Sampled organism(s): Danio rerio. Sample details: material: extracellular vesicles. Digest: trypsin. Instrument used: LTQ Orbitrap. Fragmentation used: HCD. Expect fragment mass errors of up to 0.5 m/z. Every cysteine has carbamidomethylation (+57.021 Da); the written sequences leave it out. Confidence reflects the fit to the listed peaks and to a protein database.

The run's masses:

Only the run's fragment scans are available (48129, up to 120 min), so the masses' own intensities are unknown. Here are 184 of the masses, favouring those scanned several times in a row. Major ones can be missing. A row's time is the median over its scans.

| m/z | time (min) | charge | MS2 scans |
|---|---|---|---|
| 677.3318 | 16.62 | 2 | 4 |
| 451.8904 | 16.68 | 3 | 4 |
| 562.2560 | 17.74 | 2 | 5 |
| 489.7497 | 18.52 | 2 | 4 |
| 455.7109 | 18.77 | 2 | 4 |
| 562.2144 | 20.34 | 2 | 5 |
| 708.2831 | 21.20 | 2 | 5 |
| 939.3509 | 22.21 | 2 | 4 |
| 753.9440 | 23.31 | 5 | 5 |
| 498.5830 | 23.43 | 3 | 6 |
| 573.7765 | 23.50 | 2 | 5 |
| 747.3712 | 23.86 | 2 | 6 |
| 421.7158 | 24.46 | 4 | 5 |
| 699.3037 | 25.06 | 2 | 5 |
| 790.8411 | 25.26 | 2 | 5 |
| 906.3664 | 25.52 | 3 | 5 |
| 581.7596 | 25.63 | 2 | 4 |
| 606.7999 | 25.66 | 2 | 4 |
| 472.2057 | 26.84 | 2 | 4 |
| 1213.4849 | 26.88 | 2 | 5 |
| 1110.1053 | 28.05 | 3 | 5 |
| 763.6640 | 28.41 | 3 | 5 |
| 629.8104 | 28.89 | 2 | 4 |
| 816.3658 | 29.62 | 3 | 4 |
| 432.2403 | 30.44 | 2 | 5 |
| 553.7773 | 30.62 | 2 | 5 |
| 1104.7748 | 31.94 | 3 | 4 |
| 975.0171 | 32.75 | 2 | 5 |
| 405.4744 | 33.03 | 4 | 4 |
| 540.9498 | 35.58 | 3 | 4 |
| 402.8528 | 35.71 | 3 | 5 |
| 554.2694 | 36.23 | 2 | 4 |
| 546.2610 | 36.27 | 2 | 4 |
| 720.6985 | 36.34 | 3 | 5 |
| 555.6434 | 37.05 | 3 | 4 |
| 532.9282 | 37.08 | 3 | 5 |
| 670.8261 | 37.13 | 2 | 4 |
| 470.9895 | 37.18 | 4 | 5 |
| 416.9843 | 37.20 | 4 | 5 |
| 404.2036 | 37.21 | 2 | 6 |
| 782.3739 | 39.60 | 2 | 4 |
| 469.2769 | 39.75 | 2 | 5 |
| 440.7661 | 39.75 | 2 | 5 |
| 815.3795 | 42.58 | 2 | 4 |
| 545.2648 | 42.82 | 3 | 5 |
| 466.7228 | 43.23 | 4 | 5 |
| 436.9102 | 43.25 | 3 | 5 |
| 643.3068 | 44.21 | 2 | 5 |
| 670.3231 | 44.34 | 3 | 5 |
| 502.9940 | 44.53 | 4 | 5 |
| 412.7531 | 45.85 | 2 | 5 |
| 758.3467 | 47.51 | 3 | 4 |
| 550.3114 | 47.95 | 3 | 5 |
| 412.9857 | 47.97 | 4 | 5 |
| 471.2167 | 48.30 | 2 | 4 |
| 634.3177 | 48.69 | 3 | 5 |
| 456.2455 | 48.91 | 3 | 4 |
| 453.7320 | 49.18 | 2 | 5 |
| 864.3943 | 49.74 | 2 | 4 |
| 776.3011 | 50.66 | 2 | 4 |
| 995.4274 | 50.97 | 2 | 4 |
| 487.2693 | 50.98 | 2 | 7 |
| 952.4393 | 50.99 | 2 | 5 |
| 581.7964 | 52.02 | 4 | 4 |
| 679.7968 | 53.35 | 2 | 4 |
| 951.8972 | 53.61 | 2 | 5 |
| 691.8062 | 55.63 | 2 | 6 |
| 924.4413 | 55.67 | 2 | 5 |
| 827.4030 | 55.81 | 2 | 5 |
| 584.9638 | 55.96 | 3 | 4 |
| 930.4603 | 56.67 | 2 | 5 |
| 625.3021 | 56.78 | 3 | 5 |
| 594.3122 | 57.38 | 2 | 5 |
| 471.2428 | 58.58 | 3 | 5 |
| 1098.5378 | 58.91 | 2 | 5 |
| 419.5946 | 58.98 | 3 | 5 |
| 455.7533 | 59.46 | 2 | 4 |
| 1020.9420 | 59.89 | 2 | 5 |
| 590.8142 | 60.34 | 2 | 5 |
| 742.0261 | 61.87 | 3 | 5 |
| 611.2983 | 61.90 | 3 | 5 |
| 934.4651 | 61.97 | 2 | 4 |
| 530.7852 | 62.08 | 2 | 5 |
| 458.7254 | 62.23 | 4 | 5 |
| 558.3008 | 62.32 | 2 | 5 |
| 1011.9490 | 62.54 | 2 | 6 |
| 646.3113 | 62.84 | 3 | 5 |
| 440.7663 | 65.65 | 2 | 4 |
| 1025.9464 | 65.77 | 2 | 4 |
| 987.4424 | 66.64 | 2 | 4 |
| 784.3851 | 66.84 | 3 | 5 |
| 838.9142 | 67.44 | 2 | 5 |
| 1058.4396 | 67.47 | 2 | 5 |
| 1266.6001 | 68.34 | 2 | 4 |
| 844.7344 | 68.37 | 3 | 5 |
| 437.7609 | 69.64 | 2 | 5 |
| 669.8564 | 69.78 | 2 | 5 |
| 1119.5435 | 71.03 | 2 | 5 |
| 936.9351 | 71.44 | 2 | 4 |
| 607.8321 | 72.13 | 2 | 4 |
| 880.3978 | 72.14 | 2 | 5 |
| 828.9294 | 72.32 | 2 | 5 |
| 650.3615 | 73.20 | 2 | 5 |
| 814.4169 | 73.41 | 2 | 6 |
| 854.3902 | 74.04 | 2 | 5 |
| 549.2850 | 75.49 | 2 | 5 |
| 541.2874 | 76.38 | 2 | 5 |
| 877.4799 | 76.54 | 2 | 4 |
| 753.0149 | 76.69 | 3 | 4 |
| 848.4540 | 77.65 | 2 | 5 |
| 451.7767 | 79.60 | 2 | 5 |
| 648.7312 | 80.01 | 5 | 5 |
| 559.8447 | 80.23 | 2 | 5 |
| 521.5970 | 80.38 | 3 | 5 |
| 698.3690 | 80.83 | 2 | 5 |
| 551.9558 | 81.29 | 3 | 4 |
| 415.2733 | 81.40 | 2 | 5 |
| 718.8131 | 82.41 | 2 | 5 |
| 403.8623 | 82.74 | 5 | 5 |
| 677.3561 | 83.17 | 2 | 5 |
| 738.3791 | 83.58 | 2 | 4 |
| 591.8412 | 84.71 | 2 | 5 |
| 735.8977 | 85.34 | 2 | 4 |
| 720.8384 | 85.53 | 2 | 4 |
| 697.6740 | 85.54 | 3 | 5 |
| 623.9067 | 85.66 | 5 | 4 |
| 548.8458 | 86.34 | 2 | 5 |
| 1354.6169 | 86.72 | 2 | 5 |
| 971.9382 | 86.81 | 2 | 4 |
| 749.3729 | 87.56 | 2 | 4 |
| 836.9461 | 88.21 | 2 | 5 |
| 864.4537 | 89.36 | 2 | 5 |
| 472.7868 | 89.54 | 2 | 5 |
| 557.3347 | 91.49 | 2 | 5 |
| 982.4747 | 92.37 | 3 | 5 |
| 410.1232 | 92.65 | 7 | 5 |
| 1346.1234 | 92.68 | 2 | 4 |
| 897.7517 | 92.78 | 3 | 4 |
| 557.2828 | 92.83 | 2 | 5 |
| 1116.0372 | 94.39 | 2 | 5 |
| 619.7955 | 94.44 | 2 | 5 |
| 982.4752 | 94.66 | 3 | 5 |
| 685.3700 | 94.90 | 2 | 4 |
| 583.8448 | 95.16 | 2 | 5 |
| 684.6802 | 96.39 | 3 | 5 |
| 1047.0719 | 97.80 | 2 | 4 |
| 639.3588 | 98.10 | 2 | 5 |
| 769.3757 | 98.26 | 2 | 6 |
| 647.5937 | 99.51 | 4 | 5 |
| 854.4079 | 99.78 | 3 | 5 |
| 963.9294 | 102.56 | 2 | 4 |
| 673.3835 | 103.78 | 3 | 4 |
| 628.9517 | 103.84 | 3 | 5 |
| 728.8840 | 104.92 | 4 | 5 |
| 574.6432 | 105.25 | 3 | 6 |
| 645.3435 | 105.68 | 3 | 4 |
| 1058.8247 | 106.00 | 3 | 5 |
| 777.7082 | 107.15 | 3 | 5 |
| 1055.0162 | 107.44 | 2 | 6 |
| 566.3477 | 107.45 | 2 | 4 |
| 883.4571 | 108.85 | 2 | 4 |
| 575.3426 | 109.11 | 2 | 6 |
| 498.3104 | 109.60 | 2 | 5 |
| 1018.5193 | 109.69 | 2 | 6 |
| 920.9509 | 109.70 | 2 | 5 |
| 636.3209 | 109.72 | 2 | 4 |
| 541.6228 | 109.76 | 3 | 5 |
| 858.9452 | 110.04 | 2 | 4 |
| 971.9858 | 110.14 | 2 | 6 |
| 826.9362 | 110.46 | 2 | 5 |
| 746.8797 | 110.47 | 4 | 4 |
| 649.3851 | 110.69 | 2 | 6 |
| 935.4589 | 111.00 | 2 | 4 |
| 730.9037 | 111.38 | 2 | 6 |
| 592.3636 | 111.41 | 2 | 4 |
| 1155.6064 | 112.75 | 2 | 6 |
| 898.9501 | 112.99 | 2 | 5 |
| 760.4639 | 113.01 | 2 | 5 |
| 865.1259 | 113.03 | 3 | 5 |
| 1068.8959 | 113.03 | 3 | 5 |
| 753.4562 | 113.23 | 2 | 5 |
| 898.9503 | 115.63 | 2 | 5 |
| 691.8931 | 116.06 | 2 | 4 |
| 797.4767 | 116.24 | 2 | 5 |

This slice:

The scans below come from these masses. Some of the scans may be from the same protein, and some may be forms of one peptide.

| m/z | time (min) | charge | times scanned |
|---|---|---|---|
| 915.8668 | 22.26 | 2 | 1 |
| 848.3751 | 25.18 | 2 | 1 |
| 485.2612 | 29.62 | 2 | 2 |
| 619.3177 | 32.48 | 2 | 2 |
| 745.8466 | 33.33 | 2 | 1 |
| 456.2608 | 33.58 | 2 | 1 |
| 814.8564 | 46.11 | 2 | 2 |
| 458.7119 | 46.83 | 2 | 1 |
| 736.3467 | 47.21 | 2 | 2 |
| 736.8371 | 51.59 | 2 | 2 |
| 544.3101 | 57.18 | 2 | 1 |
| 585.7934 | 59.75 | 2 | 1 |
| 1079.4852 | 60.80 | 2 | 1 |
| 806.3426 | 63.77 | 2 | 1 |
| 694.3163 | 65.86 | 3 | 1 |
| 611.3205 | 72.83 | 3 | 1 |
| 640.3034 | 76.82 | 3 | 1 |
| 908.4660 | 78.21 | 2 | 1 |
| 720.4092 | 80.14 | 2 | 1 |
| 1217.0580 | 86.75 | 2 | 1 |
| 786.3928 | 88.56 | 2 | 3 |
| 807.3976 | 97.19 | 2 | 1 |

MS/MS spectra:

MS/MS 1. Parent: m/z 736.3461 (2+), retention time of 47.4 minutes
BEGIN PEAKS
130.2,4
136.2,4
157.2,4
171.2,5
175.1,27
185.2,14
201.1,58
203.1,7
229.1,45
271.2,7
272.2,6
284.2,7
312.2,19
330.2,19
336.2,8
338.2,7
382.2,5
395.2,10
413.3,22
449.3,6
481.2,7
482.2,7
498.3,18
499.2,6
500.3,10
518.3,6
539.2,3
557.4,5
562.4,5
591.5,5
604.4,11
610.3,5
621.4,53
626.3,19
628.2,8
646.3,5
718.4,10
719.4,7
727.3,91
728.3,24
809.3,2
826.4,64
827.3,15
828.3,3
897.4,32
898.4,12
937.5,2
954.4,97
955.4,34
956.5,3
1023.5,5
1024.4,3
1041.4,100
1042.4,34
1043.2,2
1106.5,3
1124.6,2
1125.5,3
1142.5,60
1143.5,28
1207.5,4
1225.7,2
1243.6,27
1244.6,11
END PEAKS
Ranked matches:
1. DLTTSGAVTQCYR (99%)
Source protein: Large ribosomal subunit protein eL20 (rpl18a, Q7ZWJ4)
Peak annotations: 136.2 -> imm Y, 175.1 -> y1, 201.1 -> a2, 229.1 -> b2, 312.2 -> b3-H2O, 330.2 -> b3, 338.2 -> y2, 413.3 -> b4-H2O, 449.3 -> y7 2+, 481.2 -> y3-NH3, 498.3 -> y3, 499.2 -> y3 isotope, 500.3 -> b5-H2O, 518.3 -> b5, 557.4 -> b6-H2O, 626.3 -> y4, 628.2 -> b7-H2O, 646.3 -> b7, 809.3 -> y6-NH3, 826.4 -> y6, 827.3 -> y6 isotope, 897.4 -> y7, 898.4 -> y7 isotope, 954.4 -> y8, 955.4 -> y8 isotope, 1023.5 -> y9-H2O, 1041.4 -> y9, 1042.4 -> y9 isotope, 1106.5 -> a11, 1124.6 -> y10-H2O, 1125.5 -> y10-NH3, 1142.5 -> y10, 1143.5 -> y10 isotope, 1225.7 -> y11-H2O, 1243.6 -> y11, 1244.6 -> y11 isotope

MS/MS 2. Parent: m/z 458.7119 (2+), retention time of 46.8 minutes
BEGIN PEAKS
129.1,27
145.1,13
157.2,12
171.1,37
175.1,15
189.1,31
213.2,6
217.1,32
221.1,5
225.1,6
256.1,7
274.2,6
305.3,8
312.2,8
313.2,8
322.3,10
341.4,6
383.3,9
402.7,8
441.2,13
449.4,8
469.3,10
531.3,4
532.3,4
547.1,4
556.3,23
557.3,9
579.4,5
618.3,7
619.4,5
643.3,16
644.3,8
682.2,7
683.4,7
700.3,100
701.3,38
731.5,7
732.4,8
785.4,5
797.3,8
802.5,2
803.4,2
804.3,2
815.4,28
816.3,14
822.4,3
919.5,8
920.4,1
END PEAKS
Ranked matches:
1. TDGSSFFR (99%)
Source protein: Transmembrane protein 254 (tmem254, A0AB32U5S7)
Peak annotations: 157.2 -> y1-H2O, 175.1 -> y1, 189.1 -> a2, 217.1 -> b2, 256.1 -> b3-H2O, 274.2 -> b3, 322.3 -> y2 or y5 2+, 469.3 -> y3, 556.3 -> y4, 557.3 -> y4 isotope, 643.3 -> y5, 644.3 -> y5 isotope, 682.2 -> y6-H2O, 683.4 -> y6-NH3, 700.3 -> y6, 701.3 -> y6 isotope, 797.3 -> y7-H2O, 815.4 -> y7, 816.3 -> y7 isotope

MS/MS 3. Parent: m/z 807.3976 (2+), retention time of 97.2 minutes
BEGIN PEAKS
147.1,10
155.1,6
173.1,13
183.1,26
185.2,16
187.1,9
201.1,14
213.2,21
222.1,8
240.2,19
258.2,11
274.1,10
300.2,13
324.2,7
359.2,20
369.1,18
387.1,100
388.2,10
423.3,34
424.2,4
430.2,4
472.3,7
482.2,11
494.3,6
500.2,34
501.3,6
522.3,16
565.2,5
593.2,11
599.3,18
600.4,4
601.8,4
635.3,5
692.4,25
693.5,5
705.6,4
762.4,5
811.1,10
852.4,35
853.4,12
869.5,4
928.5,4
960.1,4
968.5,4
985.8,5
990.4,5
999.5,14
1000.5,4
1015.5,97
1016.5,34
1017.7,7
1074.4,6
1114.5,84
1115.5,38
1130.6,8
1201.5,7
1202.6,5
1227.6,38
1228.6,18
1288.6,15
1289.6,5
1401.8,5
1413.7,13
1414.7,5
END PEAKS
Ranked matches:
1. [Acetyl]-ASGEIVYCGLVFEK (75%)
2. anything else (25%)
Source protein: Large ribosomal subunit protein eL20 (rpl18a, Q7ZWJ4), if the peptide is right
Peak annotations: 147.1 -> y1, 173.1 -> a2, 183.1 -> b2-H2O, 201.1 -> b2, 240.2 -> b3-H2O, 258.2 -> b3 or y2-H2O, 359.2 -> a4, 369.1 -> b4-H2O, 387.1 -> b4, 388.2 -> b4 isotope, 423.3 -> y3, 424.2 -> y3 isotope, 472.3 -> a5, 482.2 -> b5-H2O, 500.2 -> b5, 501.3 -> b5 isotope, 522.3 -> y4, 599.3 -> b6, 600.4 -> b6 isotope, 635.3 -> y5, 692.4 -> y6, 693.5 -> y6 isotope, 762.4 -> b7, 852.4 -> y7, 853.4 -> y7 isotope, 1015.5 -> y8, 1016.5 -> y8 isotope, 1074.4 -> b10-H2O, 1114.5 -> y9, 1115.5 -> y9 isotope, 1227.6 -> y10, 1228.6 -> y10 isotope, 1413.7 -> y12, 1414.7 -> y12 isotope

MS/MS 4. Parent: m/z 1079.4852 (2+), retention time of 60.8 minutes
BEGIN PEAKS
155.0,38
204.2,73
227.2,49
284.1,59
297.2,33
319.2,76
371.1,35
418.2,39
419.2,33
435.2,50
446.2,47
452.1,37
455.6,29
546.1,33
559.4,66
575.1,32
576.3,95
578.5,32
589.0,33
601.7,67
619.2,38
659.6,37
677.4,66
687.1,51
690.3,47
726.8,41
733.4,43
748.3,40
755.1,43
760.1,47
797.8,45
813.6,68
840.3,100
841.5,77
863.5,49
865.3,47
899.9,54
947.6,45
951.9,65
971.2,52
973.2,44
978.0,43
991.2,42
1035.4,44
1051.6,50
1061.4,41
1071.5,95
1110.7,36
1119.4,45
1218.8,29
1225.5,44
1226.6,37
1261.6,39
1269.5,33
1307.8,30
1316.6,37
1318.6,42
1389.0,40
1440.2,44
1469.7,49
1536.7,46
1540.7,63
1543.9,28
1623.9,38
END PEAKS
Ranked matches:
1. GPESFTADQN[Deamidated]GNVYTGTVDGK (85%)
2. anything else (15%)
Source protein: Uncharacterized protein LOC570908 (zgc:194209, B3DIS2)
Peak annotations: 155.0 -> b2, 204.2 -> y2, 284.1 -> b3, 319.2 -> y3, 371.1 -> b4, 418.2 -> y4, 576.3 -> y6, 619.2 -> b6, 677.4 -> y7, 690.3 -> b7, 1110.7 -> y11, 1225.5 -> y12, 1226.6 -> y12 isotope, 1318.6 -> b13

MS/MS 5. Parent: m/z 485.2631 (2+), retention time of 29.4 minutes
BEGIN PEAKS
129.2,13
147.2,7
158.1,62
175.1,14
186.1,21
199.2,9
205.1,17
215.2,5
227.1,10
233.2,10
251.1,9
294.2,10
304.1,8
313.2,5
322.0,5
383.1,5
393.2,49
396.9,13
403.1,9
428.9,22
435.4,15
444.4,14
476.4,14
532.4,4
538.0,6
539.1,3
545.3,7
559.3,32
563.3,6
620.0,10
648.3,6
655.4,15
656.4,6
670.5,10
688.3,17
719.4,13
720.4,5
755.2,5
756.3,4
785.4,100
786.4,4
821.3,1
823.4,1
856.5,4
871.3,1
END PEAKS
Ranked matches:
1. [Acetyl]-AHAIQIM[Oxidation]K (85%)
2. anything else (15%)
Source protein: Large ribosomal subunit protein eL20 (rpl18a, Q7ZWJ4)
Peak annotations: 129.2 -> y1-H2O, 147.2 -> y1, 233.2 -> b2-H2O, 251.1 -> b2, 294.2 -> y2 or a3, 304.1 -> b3-H2O, 322.0 -> b3, 428.9 -> y7 2+, 435.4 -> b4, 476.4 -> precursor-H2O 2+, 545.3 -> b5-H2O, 563.3 -> b5, 648.3 -> y5, 719.4 -> y6, 720.4 -> y6 isotope, 823.4 -> b7, 856.5 -> y7

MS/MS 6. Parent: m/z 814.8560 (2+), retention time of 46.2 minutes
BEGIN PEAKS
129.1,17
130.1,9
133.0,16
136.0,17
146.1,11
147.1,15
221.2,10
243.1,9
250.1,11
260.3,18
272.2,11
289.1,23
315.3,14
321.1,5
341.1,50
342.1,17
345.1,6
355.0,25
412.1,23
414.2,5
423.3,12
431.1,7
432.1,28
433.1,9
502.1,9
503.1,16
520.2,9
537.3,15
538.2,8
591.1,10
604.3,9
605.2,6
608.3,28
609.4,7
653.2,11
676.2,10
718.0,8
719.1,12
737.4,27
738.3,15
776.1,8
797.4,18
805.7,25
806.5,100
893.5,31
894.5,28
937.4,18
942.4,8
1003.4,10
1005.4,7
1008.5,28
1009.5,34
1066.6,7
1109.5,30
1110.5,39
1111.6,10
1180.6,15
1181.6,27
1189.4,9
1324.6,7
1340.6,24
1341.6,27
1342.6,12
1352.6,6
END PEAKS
Ranked matches:
1. QCCATDGVEANYIK (99%)
Source protein: Splicing factor 3B subunit 1 (sf3b1, F1QQZ1)
Peak annotations: 129.1 -> y1-H2O, 136.0 -> imm Y, 147.1 -> y1, 243.1 -> y2-NH3, 260.3 -> y2, 272.2 -> b2-NH3, 289.1 -> b2, 423.3 -> y3, 431.1 -> b3-H2O, 432.1 -> b3-NH3, 433.1 -> b3-NH3 isotope, 502.1 -> b4-H2O, 503.1 -> b4-NH3, 520.2 -> b4, 537.3 -> y4, 604.3 -> b5-NH3, 608.3 -> y5, 609.4 -> y5 isotope, 719.1 -> b6-NH3, 737.4 -> y6, 738.3 -> y6 isotope, 776.1 -> b7-NH3, 805.7 -> precursor-H2O 2+, 893.5 -> y8, 1003.4 -> b9-H2O, 1008.5 -> y9, 1109.5 -> y10, 1180.6 -> y11, 1189.4 -> b11-NH3, 1340.6 -> y12, 1352.6 -> b12-NH3

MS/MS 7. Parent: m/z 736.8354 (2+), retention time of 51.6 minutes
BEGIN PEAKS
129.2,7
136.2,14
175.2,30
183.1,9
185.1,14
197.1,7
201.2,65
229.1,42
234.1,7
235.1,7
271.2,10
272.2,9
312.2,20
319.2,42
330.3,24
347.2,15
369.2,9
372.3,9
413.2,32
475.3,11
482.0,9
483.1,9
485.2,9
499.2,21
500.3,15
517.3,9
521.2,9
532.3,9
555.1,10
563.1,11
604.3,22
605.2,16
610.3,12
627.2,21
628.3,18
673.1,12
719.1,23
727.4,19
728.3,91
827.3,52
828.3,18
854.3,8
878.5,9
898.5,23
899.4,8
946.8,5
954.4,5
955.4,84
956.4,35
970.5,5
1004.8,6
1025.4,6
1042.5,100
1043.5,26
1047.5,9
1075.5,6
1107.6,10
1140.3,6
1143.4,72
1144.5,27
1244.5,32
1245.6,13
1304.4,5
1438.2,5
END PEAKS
Ranked matches:
1. DLTTSGAVTQ[Deamidated]CYR (45%)
2. anything else (55%)
Source protein: Large ribosomal subunit protein eL20 (rpl18a, Q7ZWJ4), if the peptide is right
Peak annotations: 136.2 -> imm Y, 175.2 -> y1, 201.2 -> a2, 229.1 -> b2, 312.2 -> b3-H2O, 330.3 -> b3, 413.2 -> b4-H2O, 610.3 -> y4-NH3, 627.2 -> y4, 727.4 -> b8-H2O, 827.3 -> y6, 898.5 -> y7, 899.4 -> y7 isotope, 955.4 -> y8, 956.4 -> y8 isotope, 1025.4 -> y9-NH3, 1042.5 -> y9, 1043.5 -> y9 isotope, 1143.4 -> y10, 1144.5 -> y10 isotope, 1244.5 -> y11, 1245.6 -> y11 isotope

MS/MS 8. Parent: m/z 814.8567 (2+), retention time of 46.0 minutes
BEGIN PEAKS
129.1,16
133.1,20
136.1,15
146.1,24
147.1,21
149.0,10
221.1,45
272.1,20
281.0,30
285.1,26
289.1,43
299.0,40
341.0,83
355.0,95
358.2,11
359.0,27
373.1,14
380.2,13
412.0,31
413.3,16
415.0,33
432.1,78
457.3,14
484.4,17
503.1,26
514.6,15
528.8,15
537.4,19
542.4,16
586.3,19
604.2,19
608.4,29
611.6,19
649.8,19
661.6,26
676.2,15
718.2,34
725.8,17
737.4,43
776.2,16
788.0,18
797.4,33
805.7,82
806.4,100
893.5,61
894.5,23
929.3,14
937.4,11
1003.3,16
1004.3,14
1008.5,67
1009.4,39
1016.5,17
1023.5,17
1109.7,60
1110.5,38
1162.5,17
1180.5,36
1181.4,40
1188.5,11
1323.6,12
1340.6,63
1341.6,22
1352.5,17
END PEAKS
Same precursor as scan 6 and at about the same time. The peaks in common include that scan's y4, y5, y6, y8, y9, y10, y11 and y12.
Ranked matches:
1. QCCATDGVEANYIK (99%)
Source protein: Splicing factor 3B subunit 1 (sf3b1, F1QQZ1)
Peak annotations: 129.1 -> y1-H2O, 136.1 -> imm Y, 147.1 -> y1, 272.1 -> b2-NH3, 289.1 -> b2, 432.1 -> b3-NH3, 503.1 -> b4-NH3, 537.4 -> y4, 604.2 -> b5-NH3, 608.4 -> y5, 718.2 -> b6-H2O, 737.4 -> y6, 776.2 -> b7-NH3, 805.7 -> precursor-H2O 2+, 893.5 -> y8, 894.5 -> y8 isotope, 1008.5 -> y9, 1009.4 -> y9 isotope, 1109.7 -> y10, 1110.5 -> y10 isotope, 1162.5 -> y11-H2O, 1180.5 -> y11, 1188.5 -> b11-H2O, 1323.6 -> y12-NH3, 1340.6 -> y12, 1341.6 -> y12 isotope, 1352.5 -> b12-NH3

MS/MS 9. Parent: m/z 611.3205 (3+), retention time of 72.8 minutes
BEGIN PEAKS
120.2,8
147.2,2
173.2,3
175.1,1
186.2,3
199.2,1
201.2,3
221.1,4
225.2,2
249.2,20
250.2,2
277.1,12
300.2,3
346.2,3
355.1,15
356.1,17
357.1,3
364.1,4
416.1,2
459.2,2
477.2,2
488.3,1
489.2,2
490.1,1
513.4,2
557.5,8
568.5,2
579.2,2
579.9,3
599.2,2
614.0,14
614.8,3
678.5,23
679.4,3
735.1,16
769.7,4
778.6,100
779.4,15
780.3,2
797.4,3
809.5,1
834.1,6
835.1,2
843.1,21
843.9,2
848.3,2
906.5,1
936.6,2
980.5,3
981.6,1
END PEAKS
Ranked matches:
1. FESLELCRPVLQQGR (98%)
Source protein: Clathrin heavy chain (cltca, A0A286YAZ4)
Peak annotations: 249.2 -> a2, 277.1 -> b2, 346.2 -> b3-H2O, 364.1 -> b3, 557.5 -> y9 2+, 614.0 -> y10 2+, 678.5 -> y11 2+, 735.1 -> y12 2+, 778.6 -> y13 2+, 797.4 -> y7, 843.1 -> y14 2+

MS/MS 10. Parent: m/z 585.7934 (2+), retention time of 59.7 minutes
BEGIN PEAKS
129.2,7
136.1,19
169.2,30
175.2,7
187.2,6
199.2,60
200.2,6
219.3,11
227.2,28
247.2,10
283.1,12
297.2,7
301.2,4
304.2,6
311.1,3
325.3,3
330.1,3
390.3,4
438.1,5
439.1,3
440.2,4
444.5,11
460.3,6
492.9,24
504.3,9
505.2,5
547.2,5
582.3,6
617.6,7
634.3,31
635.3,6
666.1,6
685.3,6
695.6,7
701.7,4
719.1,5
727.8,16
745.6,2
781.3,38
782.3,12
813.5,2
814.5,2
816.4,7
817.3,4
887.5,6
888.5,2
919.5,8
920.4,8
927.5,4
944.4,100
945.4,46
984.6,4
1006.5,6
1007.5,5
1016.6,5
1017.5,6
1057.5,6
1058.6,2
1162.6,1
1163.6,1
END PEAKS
Ranked matches:
1. LIYFSNEER (99%)
Source protein: Translocating chain-associated membrane protein (tram1, Q6P4U7)
Peak annotations: 136.1 -> imm Y, 175.2 -> y1, 199.2 -> a2, 227.2 -> b2, 304.2 -> y2, 390.3 -> b3, 547.2 -> y4, 634.3 -> y5, 635.3 -> y5 isotope, 781.3 -> y6, 782.3 -> y6 isotope, 927.5 -> y7-NH3, 944.4 -> y7, 945.4 -> y7 isotope, 1057.5 -> y8, 1058.6 -> y8 isotope

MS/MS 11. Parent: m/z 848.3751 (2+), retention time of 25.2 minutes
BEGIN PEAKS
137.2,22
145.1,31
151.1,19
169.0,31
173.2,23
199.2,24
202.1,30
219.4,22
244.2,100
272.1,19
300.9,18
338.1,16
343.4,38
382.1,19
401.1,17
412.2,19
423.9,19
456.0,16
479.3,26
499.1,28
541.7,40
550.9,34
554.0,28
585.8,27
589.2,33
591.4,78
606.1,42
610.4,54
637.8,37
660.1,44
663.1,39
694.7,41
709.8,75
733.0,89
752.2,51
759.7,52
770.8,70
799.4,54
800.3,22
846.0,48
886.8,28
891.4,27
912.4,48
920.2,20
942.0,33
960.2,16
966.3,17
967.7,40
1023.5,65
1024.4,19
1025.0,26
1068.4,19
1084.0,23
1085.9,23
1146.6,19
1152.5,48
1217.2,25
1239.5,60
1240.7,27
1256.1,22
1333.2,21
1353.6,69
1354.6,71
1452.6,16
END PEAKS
Ranked matches:
1. TAAVNSEGTNCPSTMR (99%)
Source protein: Agrin (agrn, A0A8M9PKT2)
Peak annotations: 145.1 -> a2, 173.2 -> b2, 244.2 -> b3, 343.4 -> b4, 591.4 -> y5, 1023.5 -> y9, 1024.4 -> y9 isotope, 1152.5 -> y10, 1239.5 -> y11, 1353.6 -> y12, 1354.6 -> y12 isotope, 1452.6 -> y13

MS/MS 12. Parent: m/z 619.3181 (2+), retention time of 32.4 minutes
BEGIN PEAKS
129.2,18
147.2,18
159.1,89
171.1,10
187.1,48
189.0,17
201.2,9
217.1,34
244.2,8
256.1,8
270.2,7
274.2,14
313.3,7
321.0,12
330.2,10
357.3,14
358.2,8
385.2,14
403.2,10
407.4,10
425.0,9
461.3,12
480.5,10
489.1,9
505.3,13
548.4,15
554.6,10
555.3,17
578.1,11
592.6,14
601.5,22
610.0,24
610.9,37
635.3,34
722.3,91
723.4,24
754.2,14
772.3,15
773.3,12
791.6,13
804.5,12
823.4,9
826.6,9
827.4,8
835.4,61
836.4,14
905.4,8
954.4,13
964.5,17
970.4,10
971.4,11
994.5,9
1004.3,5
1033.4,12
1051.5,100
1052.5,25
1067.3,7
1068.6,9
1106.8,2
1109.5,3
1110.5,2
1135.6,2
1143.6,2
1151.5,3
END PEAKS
Ranked matches:
1. SVSELSSSSNIK (99%)
Source protein: Uncharacterized protein si:dkey-9l20.3 (si:dkey-9l20.3, A0AC58INL4)
Peak annotations: 129.2 -> y1-H2O, 147.2 -> y1, 159.1 -> a2, 187.1 -> b2, 256.1 -> b3-H2O, 274.2 -> b3, 357.3 -> y3-NH3, 385.2 -> b4-H2O, 403.2 -> b4, 461.3 -> y4, 548.4 -> y5, 635.3 -> y6, 722.3 -> y7, 723.4 -> y7 isotope, 835.4 -> y8, 836.4 -> y8 isotope, 964.5 -> y9, 1051.5 -> y10, 1052.5 -> y10 isotope

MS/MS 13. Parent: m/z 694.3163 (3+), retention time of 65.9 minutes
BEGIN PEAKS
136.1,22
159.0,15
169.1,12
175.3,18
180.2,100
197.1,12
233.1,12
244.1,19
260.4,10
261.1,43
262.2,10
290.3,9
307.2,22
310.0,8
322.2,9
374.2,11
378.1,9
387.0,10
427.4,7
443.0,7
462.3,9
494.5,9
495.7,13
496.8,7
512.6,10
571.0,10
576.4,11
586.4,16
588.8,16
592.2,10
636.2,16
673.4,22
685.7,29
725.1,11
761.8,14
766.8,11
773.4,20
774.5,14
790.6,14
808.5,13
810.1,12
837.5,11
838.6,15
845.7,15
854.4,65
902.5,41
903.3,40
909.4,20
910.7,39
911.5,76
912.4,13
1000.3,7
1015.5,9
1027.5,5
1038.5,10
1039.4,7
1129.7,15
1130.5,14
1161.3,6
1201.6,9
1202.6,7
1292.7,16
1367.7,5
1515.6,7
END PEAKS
Ranked matches:
1. LM[Oxidation]LGENDYNIEHTVECK (99%)
Source protein: Sodium/potassium-transporting ATPase subunit beta (atp1b3b, Q9DGI4)
Peak annotations: 136.1 -> imm Y, 233.1 -> a2, 261.1 -> b2, 307.2 -> y2, 374.2 -> b3, 761.8 -> y12 2+, 773.4 -> y6, 854.4 -> y14 2+, 902.5 -> y7, 910.7 -> y15 2+, 1015.5 -> y8, 1129.7 -> y9, 1292.7 -> y10

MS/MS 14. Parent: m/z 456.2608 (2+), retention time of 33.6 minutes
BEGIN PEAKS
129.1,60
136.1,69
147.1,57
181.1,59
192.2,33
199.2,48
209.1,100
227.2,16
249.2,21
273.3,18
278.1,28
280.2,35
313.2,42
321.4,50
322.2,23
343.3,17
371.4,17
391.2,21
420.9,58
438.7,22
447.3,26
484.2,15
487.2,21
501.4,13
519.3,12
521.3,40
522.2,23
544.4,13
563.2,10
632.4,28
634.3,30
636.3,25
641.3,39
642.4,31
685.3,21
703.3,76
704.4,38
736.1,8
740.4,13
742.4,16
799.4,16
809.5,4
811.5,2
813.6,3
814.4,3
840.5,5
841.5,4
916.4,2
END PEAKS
Ranked matches:
1. AHAIQIMK (99%)
Source protein: Large ribosomal subunit protein eL20 (rpl18a, Q7ZWJ4)
Peak annotations: 129.1 -> y1-H2O, 147.1 -> y1, 181.1 -> a2, 209.1 -> b2, 278.1 -> y2, 280.2 -> b3, 391.2 -> y3, 420.9 -> y7 2+, 447.3 -> precursor-H2O 2+, 519.3 -> y4, 521.3 -> b5, 632.4 -> y5, 634.3 -> b6, 703.3 -> y6, 704.4 -> y6 isotope, 840.5 -> y7

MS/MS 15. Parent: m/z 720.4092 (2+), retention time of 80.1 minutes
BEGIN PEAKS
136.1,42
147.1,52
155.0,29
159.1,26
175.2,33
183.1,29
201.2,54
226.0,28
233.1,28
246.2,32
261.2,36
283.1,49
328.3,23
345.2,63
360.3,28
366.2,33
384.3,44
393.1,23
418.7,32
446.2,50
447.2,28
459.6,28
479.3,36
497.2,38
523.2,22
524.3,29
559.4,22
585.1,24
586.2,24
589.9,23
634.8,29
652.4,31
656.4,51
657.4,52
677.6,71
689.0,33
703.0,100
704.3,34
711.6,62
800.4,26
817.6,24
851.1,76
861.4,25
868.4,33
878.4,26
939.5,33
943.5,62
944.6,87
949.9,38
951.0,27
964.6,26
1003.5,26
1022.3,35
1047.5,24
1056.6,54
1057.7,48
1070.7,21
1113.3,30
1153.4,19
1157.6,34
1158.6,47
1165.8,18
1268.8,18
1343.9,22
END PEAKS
Ranked matches:
1. PGQTIGDVLLTPTK (99%)
Source protein: Trifunctional purine biosynthetic protein adenosine-3 isoform X1 (gart, A0AC58JEW7)
Peak annotations: 147.1 -> y1, 155.0 -> b2, 283.1 -> b3, 345.2 -> y3, 366.2 -> b4-H2O, 384.3 -> b4, 446.2 -> y4, 479.3 -> b5-H2O, 497.2 -> b5, 559.4 -> y5, 711.6 -> precursor-H2O 2+, 943.5 -> y9, 1056.6 -> y10, 1157.6 -> y11

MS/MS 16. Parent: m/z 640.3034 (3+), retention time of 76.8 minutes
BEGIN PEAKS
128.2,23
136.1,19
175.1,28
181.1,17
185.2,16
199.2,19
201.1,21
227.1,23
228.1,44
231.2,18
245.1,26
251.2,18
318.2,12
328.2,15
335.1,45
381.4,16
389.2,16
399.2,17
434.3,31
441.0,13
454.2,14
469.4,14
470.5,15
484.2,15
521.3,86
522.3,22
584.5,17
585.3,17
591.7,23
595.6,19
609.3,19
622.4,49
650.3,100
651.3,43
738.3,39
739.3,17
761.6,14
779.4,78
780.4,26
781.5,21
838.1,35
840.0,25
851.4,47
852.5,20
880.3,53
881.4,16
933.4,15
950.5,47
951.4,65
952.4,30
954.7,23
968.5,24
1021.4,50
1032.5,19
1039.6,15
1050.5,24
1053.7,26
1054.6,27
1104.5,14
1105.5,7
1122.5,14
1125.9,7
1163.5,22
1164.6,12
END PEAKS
Ranked matches:
1. EDLNFHLVATEESVCR (99%)
Source protein: Uncharacterized protein LOC568958 precursor (fc46h12, A0A8M1P182)
Peak annotations: 175.1 -> y1, 227.1 -> b2-H2O, 245.1 -> b2, 318.2 -> y2-NH3, 335.1 -> y2, 434.3 -> y3, 454.2 -> b4-H2O, 521.3 -> y4, 522.3 -> y4 isotope, 650.3 -> y5, 651.3 -> y5 isotope, 779.4 -> y6, 780.4 -> y6 isotope, 838.1 -> y14 2+, 851.4 -> b7-H2O, 852.5 -> b7-H2O isotope, 880.3 -> y7, 881.4 -> y7 isotope, 933.4 -> y8-H2O, 950.5 -> b8-H2O, 951.4 -> y8, 952.4 -> y8 isotope, 968.5 -> b8, 1032.5 -> y9-H2O, 1039.6 -> b9, 1050.5 -> y9, 1122.5 -> b10-H2O, 1163.5 -> y10, 1164.6 -> y10 isotope

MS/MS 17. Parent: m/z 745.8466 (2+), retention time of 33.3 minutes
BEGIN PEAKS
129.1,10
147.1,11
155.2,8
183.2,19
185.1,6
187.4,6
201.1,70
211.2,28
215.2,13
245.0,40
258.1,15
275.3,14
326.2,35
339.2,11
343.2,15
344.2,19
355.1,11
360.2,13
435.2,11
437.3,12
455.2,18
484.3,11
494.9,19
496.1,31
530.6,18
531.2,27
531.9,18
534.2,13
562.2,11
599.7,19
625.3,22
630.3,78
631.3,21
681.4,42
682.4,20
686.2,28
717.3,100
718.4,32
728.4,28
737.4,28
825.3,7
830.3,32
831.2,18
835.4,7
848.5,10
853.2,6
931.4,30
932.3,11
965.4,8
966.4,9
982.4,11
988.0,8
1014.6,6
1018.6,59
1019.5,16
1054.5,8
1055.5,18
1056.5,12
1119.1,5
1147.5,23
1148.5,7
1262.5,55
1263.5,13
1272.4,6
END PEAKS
Ranked matches:
1. EVDESTLSPEEQK (99%)
Source protein: Splicing factor 3B subunit 1 (sf3b1, F1QQZ1)
Peak annotations: 129.1 -> y1-H2O, 147.1 -> y1, 201.1 -> a2, 211.2 -> b2-H2O, 258.1 -> y2-NH3, 326.2 -> b3-H2O, 344.2 -> b3, 455.2 -> b4-H2O, 630.3 -> y5, 631.3 -> y5 isotope, 681.4 -> y12 2+, 717.3 -> y6, 718.4 -> y6 isotope, 830.3 -> y7, 831.2 -> y7 isotope, 931.4 -> y8, 932.3 -> y8 isotope, 1018.6 -> y9, 1019.5 -> y9 isotope, 1147.5 -> y10, 1148.5 -> y10 isotope, 1262.5 -> y11, 1263.5 -> y11 isotope

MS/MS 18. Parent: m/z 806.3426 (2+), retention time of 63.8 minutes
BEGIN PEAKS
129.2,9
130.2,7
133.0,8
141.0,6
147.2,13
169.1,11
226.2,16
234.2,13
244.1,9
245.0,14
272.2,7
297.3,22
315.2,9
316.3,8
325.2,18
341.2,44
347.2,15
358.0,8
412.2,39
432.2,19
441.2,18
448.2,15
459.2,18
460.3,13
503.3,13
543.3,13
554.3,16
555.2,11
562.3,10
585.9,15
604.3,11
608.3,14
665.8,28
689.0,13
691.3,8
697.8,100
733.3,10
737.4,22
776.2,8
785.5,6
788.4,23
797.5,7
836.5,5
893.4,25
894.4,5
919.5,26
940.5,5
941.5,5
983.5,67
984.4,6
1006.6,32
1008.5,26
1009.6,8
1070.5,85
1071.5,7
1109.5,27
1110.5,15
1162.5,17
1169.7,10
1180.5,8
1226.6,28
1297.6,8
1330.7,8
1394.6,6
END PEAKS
Relative to scan 6, this peptide measures about 17.03 Da lighter. Recurring here: scan 6's y1, y5, y6, y8, y9, y10 and y11. Moved by the same mass: scan 6's b2 to 272.2, b4 to 503.3.
Ranked matches:
1. [Gln->pyro-Glu]-QCCATDGVEANYIK (99%)
Source protein: Splicing factor 3B subunit 1 (sf3b1, F1QQZ1)
Peak annotations: 129.2 -> y1-H2O, 147.2 -> y1, 244.1 -> a2, 272.2 -> b2, 432.2 -> b3, 503.3 -> b4, 604.3 -> b5, 608.3 -> y5, 691.3 -> a6, 737.4 -> y6, 776.2 -> b7, 797.5 -> precursor-H2O 2+, 836.5 -> y7, 893.4 -> y8, 894.4 -> y8 isotope, 1008.5 -> y9, 1009.6 -> y9 isotope, 1109.5 -> y10, 1110.5 -> y10 isotope, 1162.5 -> y11-H2O, 1180.5 -> y11

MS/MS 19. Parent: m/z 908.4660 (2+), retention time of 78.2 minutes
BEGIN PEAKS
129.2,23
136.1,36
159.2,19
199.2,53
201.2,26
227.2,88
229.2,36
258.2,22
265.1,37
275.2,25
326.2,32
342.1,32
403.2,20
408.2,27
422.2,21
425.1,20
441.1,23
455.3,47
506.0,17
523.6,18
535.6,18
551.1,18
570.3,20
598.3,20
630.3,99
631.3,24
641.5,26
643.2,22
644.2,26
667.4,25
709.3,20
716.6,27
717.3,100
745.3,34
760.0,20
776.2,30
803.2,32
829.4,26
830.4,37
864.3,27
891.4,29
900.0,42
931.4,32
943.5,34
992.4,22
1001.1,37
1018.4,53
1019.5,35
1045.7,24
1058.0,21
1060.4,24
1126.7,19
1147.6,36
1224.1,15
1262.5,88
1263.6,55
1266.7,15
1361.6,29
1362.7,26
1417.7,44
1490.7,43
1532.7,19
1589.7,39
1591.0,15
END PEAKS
Against scan 17, this peptide measures about 325.24 Da heavier. Recurring here: scan 17's y5, y6, y7, y8, y9, y10 and y11.
Ranked matches:
1. LLVEVDESTLSPEEQK (99%)
Source protein: Splicing factor 3B subunit 1 (sf3b1, F1QQZ1)
Peak annotations: 199.2 -> a2, 227.2 -> b2, 258.2 -> y2-NH3, 275.2 -> y2, 326.2 -> b3, 455.3 -> b4, 630.3 -> y5, 631.3 -> y5 isotope, 717.3 -> y6, 830.4 -> y7, 931.4 -> y8, 1018.4 -> y9, 1019.5 -> y9 isotope, 1147.6 -> y10, 1262.5 -> y11, 1263.6 -> y11 isotope, 1361.6 -> y12, 1362.7 -> y12 isotope, 1490.7 -> y13, 1589.7 -> y14

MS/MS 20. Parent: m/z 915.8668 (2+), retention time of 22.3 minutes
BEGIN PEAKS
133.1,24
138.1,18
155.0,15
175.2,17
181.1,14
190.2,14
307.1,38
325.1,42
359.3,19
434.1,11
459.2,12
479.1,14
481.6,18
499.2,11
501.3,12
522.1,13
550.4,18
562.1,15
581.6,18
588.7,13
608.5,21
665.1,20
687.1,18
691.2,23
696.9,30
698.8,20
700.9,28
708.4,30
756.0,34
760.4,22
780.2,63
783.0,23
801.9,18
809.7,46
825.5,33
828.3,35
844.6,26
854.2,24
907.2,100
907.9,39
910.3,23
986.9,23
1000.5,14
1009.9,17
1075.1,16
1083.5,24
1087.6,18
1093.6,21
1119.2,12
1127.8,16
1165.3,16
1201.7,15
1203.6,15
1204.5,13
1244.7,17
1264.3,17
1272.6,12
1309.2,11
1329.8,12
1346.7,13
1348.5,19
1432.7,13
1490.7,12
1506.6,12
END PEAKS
Ranked matches:
1. QPVCGSDGTTYDNECK (90%)
Source protein: Agrin (agrn, A0A8M9PKT2)
Peak annotations: 307.1 -> y2, 325.1 -> b3, 550.4 -> y4, 665.1 -> y5, 828.3 -> y6, 907.2 -> precursor-H2O 2+, 1087.6 -> y9, 1264.3 -> b12-NH3, 1346.7 -> y12, 1506.6 -> y13

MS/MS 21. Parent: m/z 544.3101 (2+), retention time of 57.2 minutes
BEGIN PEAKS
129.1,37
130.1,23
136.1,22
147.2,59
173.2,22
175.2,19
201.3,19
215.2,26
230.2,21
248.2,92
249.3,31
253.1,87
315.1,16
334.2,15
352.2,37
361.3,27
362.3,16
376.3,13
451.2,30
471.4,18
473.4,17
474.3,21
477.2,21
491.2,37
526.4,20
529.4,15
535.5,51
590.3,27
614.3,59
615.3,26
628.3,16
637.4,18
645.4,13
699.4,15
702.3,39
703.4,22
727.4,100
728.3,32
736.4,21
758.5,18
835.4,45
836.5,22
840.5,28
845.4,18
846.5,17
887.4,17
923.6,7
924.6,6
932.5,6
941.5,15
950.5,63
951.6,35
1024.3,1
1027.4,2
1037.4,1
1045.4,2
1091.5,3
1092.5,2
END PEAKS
Ranked matches:
1. HDVVYLITK (99%)
Source protein: Clathrin heavy chain (cltca, A0A286YAZ4)
Peak annotations: 129.1 -> y1-H2O, 136.1 -> imm Y, 147.2 -> y1, 230.2 -> y2-H2O, 248.2 -> y2, 253.1 -> b2, 334.2 -> b3-H2O, 352.2 -> b3, 361.3 -> y3, 451.2 -> b4, 471.4 -> b8 2+, 474.3 -> y4, 535.5 -> precursor-H2O 2+, 614.3 -> b5, 615.3 -> b5 isotope, 637.4 -> y5, 727.4 -> b6, 728.3 -> b6 isotope, 736.4 -> y6, 835.4 -> y7, 836.5 -> y7 isotope, 840.5 -> b7, 923.6 -> b8-H2O, 932.5 -> y8-H2O, 941.5 -> b8, 950.5 -> y8, 951.6 -> y8 isotope

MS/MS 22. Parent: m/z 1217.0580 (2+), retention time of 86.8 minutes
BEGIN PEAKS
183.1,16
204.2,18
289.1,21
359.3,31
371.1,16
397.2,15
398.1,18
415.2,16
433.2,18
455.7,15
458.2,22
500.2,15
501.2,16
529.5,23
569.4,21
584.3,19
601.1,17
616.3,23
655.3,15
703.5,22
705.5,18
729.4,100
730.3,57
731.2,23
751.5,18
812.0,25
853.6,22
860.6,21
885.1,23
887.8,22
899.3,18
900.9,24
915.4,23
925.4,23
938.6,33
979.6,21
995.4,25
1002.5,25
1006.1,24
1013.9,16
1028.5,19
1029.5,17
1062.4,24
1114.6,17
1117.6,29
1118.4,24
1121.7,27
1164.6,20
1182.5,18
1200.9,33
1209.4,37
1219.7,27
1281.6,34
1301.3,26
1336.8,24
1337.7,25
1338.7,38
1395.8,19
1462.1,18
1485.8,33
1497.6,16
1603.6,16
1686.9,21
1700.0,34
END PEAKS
Ranked matches:
1. QCSGLSDTTFGYSEGNPCIIVK (90%)
Source protein: Sodium/potassium-transporting ATPase subunit beta (atp1b3b, Q9DGI4)
Peak annotations: 289.1 -> b2, 359.3 -> y3, 415.2 -> b4-H2O, 433.2 -> b4, 616.3 -> b6-NH3, 729.4 -> y6, 730.3 -> y6 isotope, 1336.8 -> y12, 1337.7 -> y12 isotope

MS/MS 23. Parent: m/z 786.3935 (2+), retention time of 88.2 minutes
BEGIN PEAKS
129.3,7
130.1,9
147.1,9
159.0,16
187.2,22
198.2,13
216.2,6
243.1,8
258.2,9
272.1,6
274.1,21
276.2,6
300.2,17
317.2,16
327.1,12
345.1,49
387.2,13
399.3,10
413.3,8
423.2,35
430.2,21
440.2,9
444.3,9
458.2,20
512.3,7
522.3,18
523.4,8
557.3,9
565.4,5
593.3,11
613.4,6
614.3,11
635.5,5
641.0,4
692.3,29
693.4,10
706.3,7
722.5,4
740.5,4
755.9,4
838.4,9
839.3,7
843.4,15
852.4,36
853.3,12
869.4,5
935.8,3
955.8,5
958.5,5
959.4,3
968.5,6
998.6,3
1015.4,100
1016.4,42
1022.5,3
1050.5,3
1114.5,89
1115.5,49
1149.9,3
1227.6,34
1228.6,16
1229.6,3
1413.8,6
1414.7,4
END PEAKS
Ranked matches:
1. ASGEIVYCGLVFEK (99%)
Source protein: Large ribosomal subunit protein eL20 (rpl18a, Q7ZWJ4)
Peak annotations: 130.1 -> y1-NH3, 147.1 -> y1, 159.0 -> b2, 198.2 -> b3-H2O, 216.2 -> b3, 258.2 -> y2-H2O, 276.2 -> y2, 317.2 -> a4, 327.1 -> b4-H2O, 345.1 -> b4, 423.2 -> y3, 430.2 -> a5, 440.2 -> b5-H2O, 458.2 -> b5, 522.3 -> y4, 523.4 -> y4 isotope, 557.3 -> b6, 614.3 -> y10 2+, 635.5 -> y5, 692.3 -> y6, 693.4 -> y6 isotope, 852.4 -> y7, 853.3 -> y7 isotope, 1015.4 -> y8, 1016.4 -> y8 isotope, 1022.5 -> a10, 1050.5 -> b10, 1114.5 -> y9, 1115.5 -> y9 isotope, 1227.6 -> y10, 1228.6 -> y10 isotope, 1413.8 -> y12, 1414.7 -> y12 isotope

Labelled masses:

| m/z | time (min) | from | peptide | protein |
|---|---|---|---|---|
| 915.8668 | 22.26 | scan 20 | QPVCGSDGTTYDNECK | agrn |
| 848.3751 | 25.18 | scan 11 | TAAVNSEGTNCPSTMR | agrn |
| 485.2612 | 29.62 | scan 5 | [Acetyl]-AHAIQIM[Oxidation]K | rpl18a |
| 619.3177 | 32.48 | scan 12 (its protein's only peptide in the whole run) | SVSELSSSSNIK | si:dkey-9l20.3 (rests on one peptide) |
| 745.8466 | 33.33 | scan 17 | EVDESTLSPEEQK | sf3b1 |
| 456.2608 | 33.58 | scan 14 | AHAIQIMK | rpl18a |
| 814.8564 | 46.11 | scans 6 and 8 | QCCATDGVEANYIK | sf3b1 |
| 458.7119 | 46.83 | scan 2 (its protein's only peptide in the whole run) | TDGSSFFR | tmem254 (rests on one peptide) |
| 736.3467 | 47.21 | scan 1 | DLTTSGAVTQCYR | rpl18a |
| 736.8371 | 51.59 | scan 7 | DLTTSGAVTQ[Deamidated]CYR (only a guess) | rpl18a, if the peptide is right |
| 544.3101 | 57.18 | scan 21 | HDVVYLITK | cltca |
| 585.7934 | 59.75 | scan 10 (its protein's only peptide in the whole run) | LIYFSNEER | tram1 (rests on one peptide) |
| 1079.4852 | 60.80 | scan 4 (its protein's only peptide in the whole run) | GPESFTADQN[Deamidated]GNVYTGTVDGK | Uncharacterized protein LOC570908 (B3DIS2) (rests on one peptide) |
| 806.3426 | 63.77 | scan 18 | [Gln->pyro-Glu]-QCCATDGVEANYIK | sf3b1 |
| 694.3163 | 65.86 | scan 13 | LM[Oxidation]LGENDYNIEHTVECK | atp1b3b |
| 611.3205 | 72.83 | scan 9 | FESLELCRPVLQQGR | cltca |
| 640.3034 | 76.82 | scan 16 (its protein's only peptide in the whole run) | EDLNFHLVATEESVCR | fc46h12 (rests on one peptide) |
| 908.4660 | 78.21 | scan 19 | LLVEVDESTLSPEEQK | sf3b1 |
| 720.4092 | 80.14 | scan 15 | PGQTIGDVLLTPTK | gart |
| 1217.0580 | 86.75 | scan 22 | QCSGLSDTTFGYSEGNPCIIVK | atp1b3b |
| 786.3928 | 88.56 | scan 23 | ASGEIVYCGLVFEK | rpl18a |
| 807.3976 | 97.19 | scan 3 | [Acetyl]-ASGEIVYCGLVFEK (uncertain) | rpl18a, if the peptide is right |

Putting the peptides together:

- Scans 1, 5, 14 and 23: 3 peptides of Large ribosomal subunit protein eL20 (rpl18a, Q7ZWJ4). These scans cover residues 57-70, 99-111 and 121-128 of its 176 residues. Scans 3 and 7 may belong here too.
- Scans 6, 8, 17, 18 and 19: 3 peptides of Splicing factor 3B subunit 1 (sf3b1, F1QQZ1). These scans cover residues 489-504 and 805-818 of its 1315 residues.
- Scans 9 and 21: 2 peptides of Clathrin heavy chain (cltca, A0A286YAZ4). These scans cover residues 270-278 and 430-444 of its 1684 residues.
- Scans 11 and 20: 2 peptides of Agrin (agrn, A0A8M9PKT2). These scans cover residues 571-586 and 1115-1130 of its 2056 residues.
- Scans 13 and 22: 2 peptides of Sodium/potassium-transporting ATPase subunit beta (atp1b3b, Q9DGI4). These scans cover residues 150-171 and 232-248 of its 275 residues.